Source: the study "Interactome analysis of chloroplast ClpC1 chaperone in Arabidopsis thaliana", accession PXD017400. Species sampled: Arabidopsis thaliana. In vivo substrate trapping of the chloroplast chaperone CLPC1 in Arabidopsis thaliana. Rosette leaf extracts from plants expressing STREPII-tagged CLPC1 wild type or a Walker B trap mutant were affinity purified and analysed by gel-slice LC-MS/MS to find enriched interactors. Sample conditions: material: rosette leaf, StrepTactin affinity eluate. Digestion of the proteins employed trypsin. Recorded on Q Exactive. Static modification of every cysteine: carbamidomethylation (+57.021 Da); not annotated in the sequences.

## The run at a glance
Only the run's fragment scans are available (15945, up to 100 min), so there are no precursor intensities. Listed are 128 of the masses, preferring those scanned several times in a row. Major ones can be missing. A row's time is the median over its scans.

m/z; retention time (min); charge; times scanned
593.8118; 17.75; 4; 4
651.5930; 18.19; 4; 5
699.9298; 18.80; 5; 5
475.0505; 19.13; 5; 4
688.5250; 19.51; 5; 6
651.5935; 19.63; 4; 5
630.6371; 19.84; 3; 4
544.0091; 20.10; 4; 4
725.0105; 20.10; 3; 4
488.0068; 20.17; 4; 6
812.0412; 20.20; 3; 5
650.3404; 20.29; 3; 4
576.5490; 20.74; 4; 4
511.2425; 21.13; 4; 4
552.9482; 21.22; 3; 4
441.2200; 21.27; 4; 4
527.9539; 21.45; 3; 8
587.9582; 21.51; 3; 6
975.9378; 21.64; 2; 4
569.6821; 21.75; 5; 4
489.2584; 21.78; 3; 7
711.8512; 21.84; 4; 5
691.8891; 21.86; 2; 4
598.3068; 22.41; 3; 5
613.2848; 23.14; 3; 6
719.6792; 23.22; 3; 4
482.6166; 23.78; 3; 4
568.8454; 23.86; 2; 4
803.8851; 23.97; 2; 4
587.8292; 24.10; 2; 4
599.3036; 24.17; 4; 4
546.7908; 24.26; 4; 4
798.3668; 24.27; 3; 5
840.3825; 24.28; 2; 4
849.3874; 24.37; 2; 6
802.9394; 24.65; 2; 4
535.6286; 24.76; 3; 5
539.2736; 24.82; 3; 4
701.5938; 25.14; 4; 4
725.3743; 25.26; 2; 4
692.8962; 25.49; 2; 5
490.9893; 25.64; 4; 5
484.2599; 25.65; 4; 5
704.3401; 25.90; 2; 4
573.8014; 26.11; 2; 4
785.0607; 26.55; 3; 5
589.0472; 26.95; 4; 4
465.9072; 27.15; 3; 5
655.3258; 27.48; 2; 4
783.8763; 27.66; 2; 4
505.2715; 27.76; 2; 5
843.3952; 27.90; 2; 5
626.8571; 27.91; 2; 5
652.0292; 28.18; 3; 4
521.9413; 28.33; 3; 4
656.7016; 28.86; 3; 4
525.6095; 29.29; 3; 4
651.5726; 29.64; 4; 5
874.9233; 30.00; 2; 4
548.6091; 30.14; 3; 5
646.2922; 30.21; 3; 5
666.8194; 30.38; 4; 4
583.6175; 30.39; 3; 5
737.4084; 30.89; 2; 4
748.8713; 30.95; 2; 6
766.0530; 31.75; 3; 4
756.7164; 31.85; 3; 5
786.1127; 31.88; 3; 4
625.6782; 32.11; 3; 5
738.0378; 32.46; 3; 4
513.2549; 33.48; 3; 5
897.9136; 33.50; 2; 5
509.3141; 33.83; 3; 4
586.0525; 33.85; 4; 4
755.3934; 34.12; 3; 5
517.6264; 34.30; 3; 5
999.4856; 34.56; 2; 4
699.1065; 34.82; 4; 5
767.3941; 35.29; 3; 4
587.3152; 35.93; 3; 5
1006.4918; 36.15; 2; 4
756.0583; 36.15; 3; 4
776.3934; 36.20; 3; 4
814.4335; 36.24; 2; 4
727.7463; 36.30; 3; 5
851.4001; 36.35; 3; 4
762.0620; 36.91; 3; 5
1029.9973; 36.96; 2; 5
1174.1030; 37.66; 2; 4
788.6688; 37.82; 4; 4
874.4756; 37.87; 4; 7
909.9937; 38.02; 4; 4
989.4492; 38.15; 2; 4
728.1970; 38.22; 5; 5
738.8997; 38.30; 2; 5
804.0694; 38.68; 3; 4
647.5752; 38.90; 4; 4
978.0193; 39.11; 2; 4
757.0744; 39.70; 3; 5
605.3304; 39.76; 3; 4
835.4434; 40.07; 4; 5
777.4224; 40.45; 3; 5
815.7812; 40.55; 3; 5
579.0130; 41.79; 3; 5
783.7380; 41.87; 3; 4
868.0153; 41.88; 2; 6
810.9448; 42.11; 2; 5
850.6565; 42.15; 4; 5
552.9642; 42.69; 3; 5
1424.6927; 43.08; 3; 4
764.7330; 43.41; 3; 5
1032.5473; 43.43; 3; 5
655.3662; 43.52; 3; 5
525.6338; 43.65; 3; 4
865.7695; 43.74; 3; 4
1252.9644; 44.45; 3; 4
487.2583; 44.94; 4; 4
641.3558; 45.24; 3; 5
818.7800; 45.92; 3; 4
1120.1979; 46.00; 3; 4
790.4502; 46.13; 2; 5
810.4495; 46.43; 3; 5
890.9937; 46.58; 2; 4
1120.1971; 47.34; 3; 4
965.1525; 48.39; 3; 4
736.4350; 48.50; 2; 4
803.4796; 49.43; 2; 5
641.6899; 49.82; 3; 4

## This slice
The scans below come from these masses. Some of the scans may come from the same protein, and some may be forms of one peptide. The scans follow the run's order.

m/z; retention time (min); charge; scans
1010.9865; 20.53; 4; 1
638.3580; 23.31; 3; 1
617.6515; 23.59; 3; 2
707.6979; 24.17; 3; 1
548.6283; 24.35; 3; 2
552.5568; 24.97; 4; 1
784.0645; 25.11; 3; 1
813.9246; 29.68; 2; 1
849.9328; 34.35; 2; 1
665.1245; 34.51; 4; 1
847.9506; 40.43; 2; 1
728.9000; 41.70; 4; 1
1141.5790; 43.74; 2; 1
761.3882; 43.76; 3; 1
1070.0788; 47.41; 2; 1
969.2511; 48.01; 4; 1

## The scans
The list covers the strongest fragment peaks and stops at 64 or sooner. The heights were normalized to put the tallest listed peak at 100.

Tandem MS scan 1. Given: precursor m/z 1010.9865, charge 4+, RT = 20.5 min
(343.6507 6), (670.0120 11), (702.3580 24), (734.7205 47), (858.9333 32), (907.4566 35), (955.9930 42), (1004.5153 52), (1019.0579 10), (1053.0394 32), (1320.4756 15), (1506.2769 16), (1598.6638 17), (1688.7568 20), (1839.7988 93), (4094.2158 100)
Best match: IQSESESSDSHPVVDNQPPPPPPPPQQPAKEEENQPK, 60%
From: Polyadenylate-binding protein RBP47C (RBP47C, Q9SX79), if the peptide is right
Annotated peaks:
- 1839.80: b17
- 1004.52: y18++
- 734.72: y20+++
- 955.99: y17++
- 907.46: y16++
- 1053.04: y19++
- 858.93: y15++
- 702.36: y19+++
- 670.01: y18+++

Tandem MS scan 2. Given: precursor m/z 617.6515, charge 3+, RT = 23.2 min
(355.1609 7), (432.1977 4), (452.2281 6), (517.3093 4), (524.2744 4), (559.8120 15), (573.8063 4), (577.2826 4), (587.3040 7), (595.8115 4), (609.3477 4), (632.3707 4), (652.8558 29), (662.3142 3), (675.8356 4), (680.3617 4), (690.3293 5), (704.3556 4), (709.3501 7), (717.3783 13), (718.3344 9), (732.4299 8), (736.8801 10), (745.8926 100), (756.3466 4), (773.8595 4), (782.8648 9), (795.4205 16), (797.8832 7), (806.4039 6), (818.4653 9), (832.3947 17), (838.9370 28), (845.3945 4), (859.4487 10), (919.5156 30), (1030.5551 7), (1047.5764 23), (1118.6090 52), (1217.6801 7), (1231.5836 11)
Best match: SSSVGESVAQTSEKDVLK, 99%
From: Fe-S cluster assembly factor HCF101, chloroplastic (HCF101, Q6STH5)
Annotated peaks:
- 745.89: y14++
- 1118.61: y10
- 919.52: y8
- 652.86: y12++
- 838.94: y16++
- 1047.58: y9
- 795.42: y15++
- 559.81: y10++
- 717.38: y13++
- 736.88: y14-H2O++
- 818.47: y7
- 1217.68: y11
- 1030.56: y9-NH3
- 609.35: y11++

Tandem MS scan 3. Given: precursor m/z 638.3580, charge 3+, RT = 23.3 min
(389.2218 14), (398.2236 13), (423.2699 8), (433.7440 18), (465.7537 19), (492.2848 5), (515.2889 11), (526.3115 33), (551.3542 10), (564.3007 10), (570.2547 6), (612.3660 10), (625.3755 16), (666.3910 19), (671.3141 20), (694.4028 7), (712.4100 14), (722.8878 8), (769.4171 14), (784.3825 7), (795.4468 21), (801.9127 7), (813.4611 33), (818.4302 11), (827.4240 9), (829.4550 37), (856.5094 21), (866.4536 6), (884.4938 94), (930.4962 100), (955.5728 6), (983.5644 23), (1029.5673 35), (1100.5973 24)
Best match: IRQQVSTAVTYDKYLK, 99%
From: Fe-S cluster assembly factor HCF101, chloroplastic (HCF101, Q6STH5)
Annotated peaks:
- 930.50: y7
- 884.49: b8
- 829.46: y6
- 1029.57: y8
- 526.31: b4
- 813.46: b7
- 1100.60: y9
- 983.56: b9
- 795.45: b7-H2O
- 666.39: y5
- 465.75: y7++
- 433.74: b8-H2O++
- 625.38: b5
- 712.41: b6
- 398.22: b7-H2O++
- 818.43: b14-H2O++
- 515.29: y8++
- 551.35: y4
- 827.42: b14++
- 694.40: b6-H2O
- 570.25: internal YDKY
- 955.57: a9
- 492.28: b9++

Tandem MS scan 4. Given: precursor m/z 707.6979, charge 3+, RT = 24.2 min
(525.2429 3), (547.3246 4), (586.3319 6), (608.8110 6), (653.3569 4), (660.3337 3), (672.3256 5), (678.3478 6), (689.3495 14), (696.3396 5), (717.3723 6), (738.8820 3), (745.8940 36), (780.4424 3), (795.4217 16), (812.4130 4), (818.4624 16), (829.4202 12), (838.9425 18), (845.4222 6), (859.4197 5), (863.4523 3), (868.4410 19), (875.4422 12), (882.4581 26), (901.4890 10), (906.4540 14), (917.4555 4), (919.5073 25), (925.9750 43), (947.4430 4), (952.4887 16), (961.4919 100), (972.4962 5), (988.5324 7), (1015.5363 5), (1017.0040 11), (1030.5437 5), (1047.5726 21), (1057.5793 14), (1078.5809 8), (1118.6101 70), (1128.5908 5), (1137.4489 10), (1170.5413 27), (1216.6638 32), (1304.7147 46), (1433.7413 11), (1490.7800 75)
Compared with scan 2, the neutral mass is about 270.14 Da heavier. Shared peaks include that scan's y7, y8, y9, y10, y13++, y14++, y15++ and y16++.
Best match: AQASSSVGESVAQTSEKDVLK, 99%
From: Fe-S cluster assembly factor HCF101, chloroplastic (HCF101, Q6STH5)
Annotated peaks:
- 961.49: y19++
- 1490.78: y14
- 1118.61: y10
- 1304.71: y12
- 925.98: y18++
- 745.89: y14++
- 882.46: y17++
- 919.51: y8
- 1047.57: y9
- 838.94: y16++
- 818.46: y7
- 795.42: y15++
- 952.49: y19-H2O++
- 1433.74: y13
- 1017.00: y20-NH3++
- 901.49: y8-H2O
- 717.37: y13++
- 1030.54: y9-NH3
- 917.46: y18-NH3++

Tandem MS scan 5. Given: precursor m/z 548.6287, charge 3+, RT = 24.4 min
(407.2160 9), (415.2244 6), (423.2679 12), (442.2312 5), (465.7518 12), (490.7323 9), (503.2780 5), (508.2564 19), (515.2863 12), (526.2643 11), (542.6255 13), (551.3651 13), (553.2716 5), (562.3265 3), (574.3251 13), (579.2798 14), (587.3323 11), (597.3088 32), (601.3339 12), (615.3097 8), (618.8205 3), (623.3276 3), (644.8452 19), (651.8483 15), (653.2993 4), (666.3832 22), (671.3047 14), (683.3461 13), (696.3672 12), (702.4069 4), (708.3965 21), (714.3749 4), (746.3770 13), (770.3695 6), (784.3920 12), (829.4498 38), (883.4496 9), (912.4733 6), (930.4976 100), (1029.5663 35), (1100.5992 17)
Compared with scan 3, this peptide measures about 269.19 Da lighter. The peaks in common include scan 3's y4, y5, y6, y7, y7++, y8, y8++ and y9. Moved by the same mass: that scan's b8 to 615.31 (b6 here), b9 to 714.37 (b7 here).
Best match: QQVSTAVTYDKYLK, 99%
From: Fe-S cluster assembly factor HCF101, chloroplastic (HCF101, Q6STH5)
Annotated peaks:
- 930.50: y7
- 829.45: y6
- 1029.57: y8
- 597.31: b6-H2O
- 666.38: y5
- 644.85: y11++
- 1100.60: y9
- 551.37: y4
- 542.63: precursor-H2O+++
- 696.37: b7-H2O
- 465.75: y7++
- 515.29: y8++
- 601.33: y10++
- 423.27: y3
- 526.26: b5-H2O
- 615.31: b6
- 415.22: y6++
- 912.47: y7-H2O
- 714.37: b7

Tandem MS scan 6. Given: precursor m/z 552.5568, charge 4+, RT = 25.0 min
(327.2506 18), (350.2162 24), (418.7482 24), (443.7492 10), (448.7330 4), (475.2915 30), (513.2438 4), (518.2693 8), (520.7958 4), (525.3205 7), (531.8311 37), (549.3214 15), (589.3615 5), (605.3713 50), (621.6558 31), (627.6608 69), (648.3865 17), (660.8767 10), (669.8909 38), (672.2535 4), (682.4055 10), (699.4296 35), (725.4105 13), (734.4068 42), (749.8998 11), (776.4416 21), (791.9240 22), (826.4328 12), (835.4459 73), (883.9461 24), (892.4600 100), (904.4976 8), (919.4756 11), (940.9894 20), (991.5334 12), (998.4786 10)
Best match: VKVPNSDEEFLLHPATVRR, 99%
From: Fe-S cluster assembly factor HCF101, chloroplastic (HCF101, Q6STH5)
Annotated peaks:
- 892.46: y15++
- 835.45: y14++
- 627.66: y16+++
- 605.37: y10++
- 734.41: y12++
- 669.89: y11++
- 531.83: y9++
- 699.43: y6
- 475.29: y8++
- 350.22: y6++
- 883.95: y15-NH3++
- 418.75: y7++
- 791.92: y13++
- 940.99: y16++
- 725.41: y12-H2O++
- 826.43: y14-H2O++
- 682.41: y6-NH3
- 660.88: y11-H2O++
- 998.48: b9
- 525.32: internal PATVR
- 672.25: internal PNSDEE

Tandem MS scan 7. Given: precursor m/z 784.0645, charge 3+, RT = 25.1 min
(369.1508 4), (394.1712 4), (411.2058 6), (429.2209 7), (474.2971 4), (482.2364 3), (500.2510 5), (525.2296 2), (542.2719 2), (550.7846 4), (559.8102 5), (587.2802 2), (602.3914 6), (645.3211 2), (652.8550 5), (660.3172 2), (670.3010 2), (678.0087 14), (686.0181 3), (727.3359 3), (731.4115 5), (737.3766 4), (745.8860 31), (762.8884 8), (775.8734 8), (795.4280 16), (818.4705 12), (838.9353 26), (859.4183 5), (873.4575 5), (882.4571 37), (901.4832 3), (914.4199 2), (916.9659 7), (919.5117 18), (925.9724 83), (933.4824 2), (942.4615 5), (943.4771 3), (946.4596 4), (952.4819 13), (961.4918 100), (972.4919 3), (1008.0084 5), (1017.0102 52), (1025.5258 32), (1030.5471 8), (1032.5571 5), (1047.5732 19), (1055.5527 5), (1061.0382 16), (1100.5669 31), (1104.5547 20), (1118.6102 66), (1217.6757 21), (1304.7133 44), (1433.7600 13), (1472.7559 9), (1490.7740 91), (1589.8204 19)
Compared with scan 4, this peptide measures about 229.10 Da heavier. The peaks in common include scan 4's y13, y14, y14++, y15++, y16++, y17++, y18++ and y19++.
Best match: AASAQASSSVGESVAQTSEKDVLK, 99%
From: Fe-S cluster assembly factor HCF101, chloroplastic (HCF101, Q6STH5)
Annotated peaks:
- 961.49: y19++
- 1490.77: y14
- 925.97: y18++
- 1118.61: y10
- 1017.01: y20-NH3++
- 1304.71: y12
- 882.46: y17++
- 1025.53: y20++
- 745.89: y14++
- 838.94: y16++
- 1217.68: y11
- 1104.55: y22++
- 1047.57: y9
- 1589.82: y15
- 919.51: y8
- 1061.04: y21++
- 795.43: y15++
- 952.48: y19-H2O++
- 1433.76: y13
- 818.47: y7
- 1472.76: y14-H2O
- 1030.55: y9-NH3
- 916.97: y18-H2O++
- 602.39: y5
- 411.21: b5-H2O
- 559.81: y10++
- 652.86: y12++
- 873.46: y17-H2O++
- 500.25: b6
- 737.38: y14-NH3++
- 474.30: y4
- 901.48: y8-H2O
- 482.24: b6-H2O
- 587.28: b7

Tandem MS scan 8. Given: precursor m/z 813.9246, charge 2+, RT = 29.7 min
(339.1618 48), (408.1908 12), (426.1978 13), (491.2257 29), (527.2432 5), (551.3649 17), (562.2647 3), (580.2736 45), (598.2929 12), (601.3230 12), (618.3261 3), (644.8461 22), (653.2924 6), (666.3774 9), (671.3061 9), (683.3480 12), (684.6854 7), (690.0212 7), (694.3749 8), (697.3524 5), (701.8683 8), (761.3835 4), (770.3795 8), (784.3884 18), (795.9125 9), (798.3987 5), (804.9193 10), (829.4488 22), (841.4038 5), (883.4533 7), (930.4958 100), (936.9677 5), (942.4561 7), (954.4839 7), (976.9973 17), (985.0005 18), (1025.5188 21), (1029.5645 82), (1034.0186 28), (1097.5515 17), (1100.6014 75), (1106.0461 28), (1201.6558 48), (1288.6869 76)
Relative to scan 5, this peptide measures about 17.03 Da lighter. Recurring here: scan 5's y4, y5, y6, y7, y8, y9, y10++ and y11++. Moved by the same mass: scan 5's b6 to 598.29, b7 to 697.35.
Best match: (-17.03)-QQVSTAVTYDKYLK, 99%
From: Fe-S cluster assembly factor HCF101, chloroplastic (HCF101, Q6STH5)
Annotated peaks:
- 930.50: y7
- 1029.56: y8
- 1288.69: y11
- 1100.60: y9
- 1201.66: y10
- 339.16: b3
- 580.27: b6-H2O
- 829.45: y6
- 644.85: y11++
- 551.36: y4
- 426.20: b4
- 408.19: b4-H2O
- 601.32: y10++
- 598.29: b6
- 804.92: precursor-H2O++
- 666.38: y5
- 694.37: y12++
- 798.40: b8
- 527.24: b5
- 697.35: b7

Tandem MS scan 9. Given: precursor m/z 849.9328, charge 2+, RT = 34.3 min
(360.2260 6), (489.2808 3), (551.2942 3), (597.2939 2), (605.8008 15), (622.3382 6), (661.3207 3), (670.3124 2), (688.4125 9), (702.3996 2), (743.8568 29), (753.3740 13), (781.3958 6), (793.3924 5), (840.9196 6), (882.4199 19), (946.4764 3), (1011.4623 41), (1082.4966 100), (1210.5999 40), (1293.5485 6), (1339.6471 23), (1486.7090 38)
Best match: LVFEKAEEMAQTFR, 99%
From: Small ribosomal subunit protein bS1c (RPS1, Q93VC7)
Annotated peaks:
- 1082.50: y9
- 1011.46: y8
- 1210.60: y10
- 1486.71: y12
- 743.86: y12++
- 1339.65: y11
- 882.42: y7
- 605.80: y10++
- 753.37: y6
- 688.41: b6
- 360.23: b3
- 622.34: y5
- 840.92: precursor-H2O++
- 793.39: y13++
- 489.28: b4
- 946.48: b8
- 551.29: y4
- 661.32: y11-H2O++
- 670.31: y11++
- 597.29: y10-NH3++

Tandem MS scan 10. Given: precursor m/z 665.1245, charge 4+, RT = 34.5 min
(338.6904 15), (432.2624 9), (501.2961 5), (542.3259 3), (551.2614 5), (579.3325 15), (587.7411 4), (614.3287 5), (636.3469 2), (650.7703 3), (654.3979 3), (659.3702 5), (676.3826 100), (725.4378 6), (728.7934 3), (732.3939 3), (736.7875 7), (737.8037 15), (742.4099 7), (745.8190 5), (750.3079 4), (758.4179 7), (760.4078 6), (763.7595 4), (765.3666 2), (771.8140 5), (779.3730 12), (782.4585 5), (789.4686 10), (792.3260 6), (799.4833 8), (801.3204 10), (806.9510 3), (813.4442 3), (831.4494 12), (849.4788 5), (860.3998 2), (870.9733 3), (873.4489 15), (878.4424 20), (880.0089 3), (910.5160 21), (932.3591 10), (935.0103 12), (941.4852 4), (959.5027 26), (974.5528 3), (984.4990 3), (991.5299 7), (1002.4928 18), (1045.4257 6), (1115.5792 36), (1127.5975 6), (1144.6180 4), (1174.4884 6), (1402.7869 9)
Best match: KVNVTMSAQPAKPIFAGQLPFGLSR, 99%
From: Fe-S cluster assembly factor HCF101, chloroplastic (HCF101, Q6STH5)
Annotated peaks:
- 676.38: y6
- 959.50: b9
- 579.33: y5
- 338.69: y6++
- 935.01: b18++
- 831.45: b8
- 789.47: y7
- 1402.79: y13
- 432.26: y4
- 991.53: b19++
- 742.41: b7-H2O
- 1127.60: b11
- 760.41: b7
- 941.49: b9-H2O
- 654.40: internal PAKPIF
- 813.44: b8-H2O
- 974.55: y9
- 870.97: b17++
- 806.95: b15++
- 542.33: b5

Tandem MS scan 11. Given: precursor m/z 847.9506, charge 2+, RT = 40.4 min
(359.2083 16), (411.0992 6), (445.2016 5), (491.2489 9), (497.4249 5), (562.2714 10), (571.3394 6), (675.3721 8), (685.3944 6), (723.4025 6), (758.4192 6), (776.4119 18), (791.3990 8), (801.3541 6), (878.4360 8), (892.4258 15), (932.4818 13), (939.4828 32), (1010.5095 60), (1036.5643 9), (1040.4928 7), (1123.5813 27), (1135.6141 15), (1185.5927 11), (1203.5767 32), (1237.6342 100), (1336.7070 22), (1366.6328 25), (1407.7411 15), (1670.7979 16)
Best match: STVAVNLAYTLAGMGAR, 99%
From: Fe-S cluster assembly factor HCF101, chloroplastic (HCF101, Q6STH5)
Annotated peaks:
- 1237.63: y12
- 1010.51: y10
- 939.48: y9
- 1123.58: y11
- 1336.71: y13
- 776.41: y8
- 1407.74: y14
- 562.27: y6
- 491.25: y5
- 675.37: y7
- 685.39: b7

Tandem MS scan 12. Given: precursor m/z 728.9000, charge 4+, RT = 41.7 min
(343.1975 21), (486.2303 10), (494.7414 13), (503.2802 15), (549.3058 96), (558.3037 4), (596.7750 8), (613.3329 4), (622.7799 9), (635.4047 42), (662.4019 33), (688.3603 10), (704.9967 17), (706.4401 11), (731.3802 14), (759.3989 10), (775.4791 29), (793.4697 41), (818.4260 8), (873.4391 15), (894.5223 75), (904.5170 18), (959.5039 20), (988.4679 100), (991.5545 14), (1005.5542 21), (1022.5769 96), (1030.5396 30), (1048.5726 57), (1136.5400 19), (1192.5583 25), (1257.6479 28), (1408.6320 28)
Best match: TQIIDLFNQDKYLNAIQTSAPHLLR, 90%
From: Eukaryotic translation initiation factor 3 subunit E (TIF3E1, Q9C5Z3)
Annotated peaks:
- 1022.58: y9
- 894.52: y8
- 635.40: y5
- 793.47: y7
- 1005.55: y9-NH3
- 343.20: b3
- 503.28: y9-NH3++
- 731.38: b12-H2O++
- 706.44: y6
- 486.23: internal NQDK

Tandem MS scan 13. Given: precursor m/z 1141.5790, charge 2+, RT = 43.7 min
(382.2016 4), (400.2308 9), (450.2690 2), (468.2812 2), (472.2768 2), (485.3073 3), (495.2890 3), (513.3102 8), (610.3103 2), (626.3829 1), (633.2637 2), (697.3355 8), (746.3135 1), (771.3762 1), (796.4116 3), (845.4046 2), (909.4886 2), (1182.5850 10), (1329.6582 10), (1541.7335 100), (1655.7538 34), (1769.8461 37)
Best match: ALSQIIDPDFGTDIVSCGFVK, 99%
From: Fe-S cluster assembly factor HCF101, chloroplastic (HCF101, Q6STH5)
Annotated peaks:
- 1541.73: y14
- 1769.85: y16
- 1329.66: y12
- 1182.59: y11
- 513.31: b5
- 697.34: y6
- 382.20: b4-H2O
- 495.29: b5-H2O
- 796.41: y7
- 485.31: a5
- 909.49: y8
- 610.31: y5
- 450.27: y4
- 626.38: b6
- 771.38: y14++

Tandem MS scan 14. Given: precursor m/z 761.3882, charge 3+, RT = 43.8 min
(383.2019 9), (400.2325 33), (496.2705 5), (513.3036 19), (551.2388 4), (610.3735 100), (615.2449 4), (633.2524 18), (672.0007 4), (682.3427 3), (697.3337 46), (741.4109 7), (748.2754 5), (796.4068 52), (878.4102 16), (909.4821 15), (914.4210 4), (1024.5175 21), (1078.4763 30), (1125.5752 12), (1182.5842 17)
The same neutral mass as scan 13, in a different charge state and at about the same time. Recurring here: scan 13's b5, y6, y7, y8 and y11.
Best match: ALSQIIDPDFGTDIVSCGFVK, 90%
From: Fe-S cluster assembly factor HCF101, chloroplastic (HCF101, Q6STH5)
Annotated peaks:
- 796.41: y7
- 697.33: y6
- 1024.52: y9
- 513.30: b5
- 633.25: internal PDFGTD
- 1182.58: y11
- 909.48: y8
- 1125.58: y10
- 741.41: b7
- 496.27: b5-NH3

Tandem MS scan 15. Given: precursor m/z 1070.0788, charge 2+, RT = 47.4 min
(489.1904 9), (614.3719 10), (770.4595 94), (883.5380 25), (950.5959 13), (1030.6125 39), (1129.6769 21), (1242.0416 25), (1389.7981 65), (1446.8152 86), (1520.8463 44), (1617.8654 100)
Best match: GVAFFGNGPYVFLPGIQISR, 90%
From: hypothetical protein (AT9943_LOCUS201, A0A7G2DQB0)
Annotated peaks:
- 1617.87: y15
- 770.46: y7
- 1446.82: y13
- 1389.80: y12
- 1030.61: y9
- 883.54: y8
- 1129.68: y10

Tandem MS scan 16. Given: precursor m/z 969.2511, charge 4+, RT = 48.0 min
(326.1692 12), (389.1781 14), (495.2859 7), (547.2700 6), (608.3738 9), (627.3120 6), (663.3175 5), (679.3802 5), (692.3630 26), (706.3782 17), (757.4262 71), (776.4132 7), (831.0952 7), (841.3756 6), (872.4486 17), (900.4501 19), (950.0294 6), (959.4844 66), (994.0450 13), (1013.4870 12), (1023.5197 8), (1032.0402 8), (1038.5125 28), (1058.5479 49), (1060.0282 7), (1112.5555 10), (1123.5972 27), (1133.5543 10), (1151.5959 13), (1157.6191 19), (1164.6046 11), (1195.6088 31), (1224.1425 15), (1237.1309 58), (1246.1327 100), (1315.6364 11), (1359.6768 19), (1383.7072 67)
Best match: (-17.03)-QFGIPHLFDLPIRPTLSASGDSGTPEVVSDPLSDVAR, 90%
From: Fe-S cluster assembly factor HCF101, chloroplastic (HCF101, Q6STH5)
Annotated peaks:
- 1246.13: b24++
- 757.43: y7
- 1383.71: y13
- 959.48: y9
- 1237.13: b24-H2O++
- 1058.55: y10
- 1195.61: b23++
- 1038.51: b9
- 1123.60: b21++
- 692.36: y13++
- 1157.62: y11
- 872.45: y8
- 1151.60: b10
- 994.05: b18++
- 326.17: internal DLP
- 776.41: b7
- 831.10: b24+++
- 950.03: b17-NH3++
- 663.32: b6

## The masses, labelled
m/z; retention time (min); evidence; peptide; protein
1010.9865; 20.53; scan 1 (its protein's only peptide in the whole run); IQSESESSDSHPVVDNQPPPPPPPPQQPAKEEENQPK (uncertain); RBP47C, if the peptide is right (rests on one peptide)
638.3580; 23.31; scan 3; IRQQVSTAVTYDKYLK; HCF101
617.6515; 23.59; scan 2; SSSVGESVAQTSEKDVLK; HCF101
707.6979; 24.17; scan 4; AQASSSVGESVAQTSEKDVLK; HCF101
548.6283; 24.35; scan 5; QQVSTAVTYDKYLK; HCF101
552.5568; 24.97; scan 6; VKVPNSDEEFLLHPATVRR; HCF101
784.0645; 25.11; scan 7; AASAQASSSVGESVAQTSEKDVLK; HCF101
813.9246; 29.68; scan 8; (-17.03)-QQVSTAVTYDKYLK; HCF101
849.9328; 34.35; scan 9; LVFEKAEEMAQTFR; RPS1
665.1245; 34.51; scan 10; KVNVTMSAQPAKPIFAGQLPFGLSR; HCF101
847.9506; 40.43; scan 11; STVAVNLAYTLAGMGAR; HCF101
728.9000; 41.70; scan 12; TQIIDLFNQDKYLNAIQTSAPHLLR; TIF3E1
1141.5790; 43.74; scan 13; ALSQIIDPDFGTDIVSCGFVK; HCF101
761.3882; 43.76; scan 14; ALSQIIDPDFGTDIVSCGFVK; HCF101
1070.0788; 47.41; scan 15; GVAFFGNGPYVFLPGIQISR; hypothetical protein (A0A7G2DQB0)
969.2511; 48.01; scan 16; (-17.03)-QFGIPHLFDLPIRPTLSASGDSGTPEVVSDPLSDVAR; HCF101

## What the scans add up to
- Scans 2, 3, 4, 5, 6, 7, 8, 10, 11, 13, 14 and 16: 10 peptides of Fe-S cluster assembly factor HCF101, chloroplastic (HCF101, Q6STH5). These scans cover residues 62-106, 150-174, 191-207, 370-406, 422-437 and 441-459 of its 532 residues.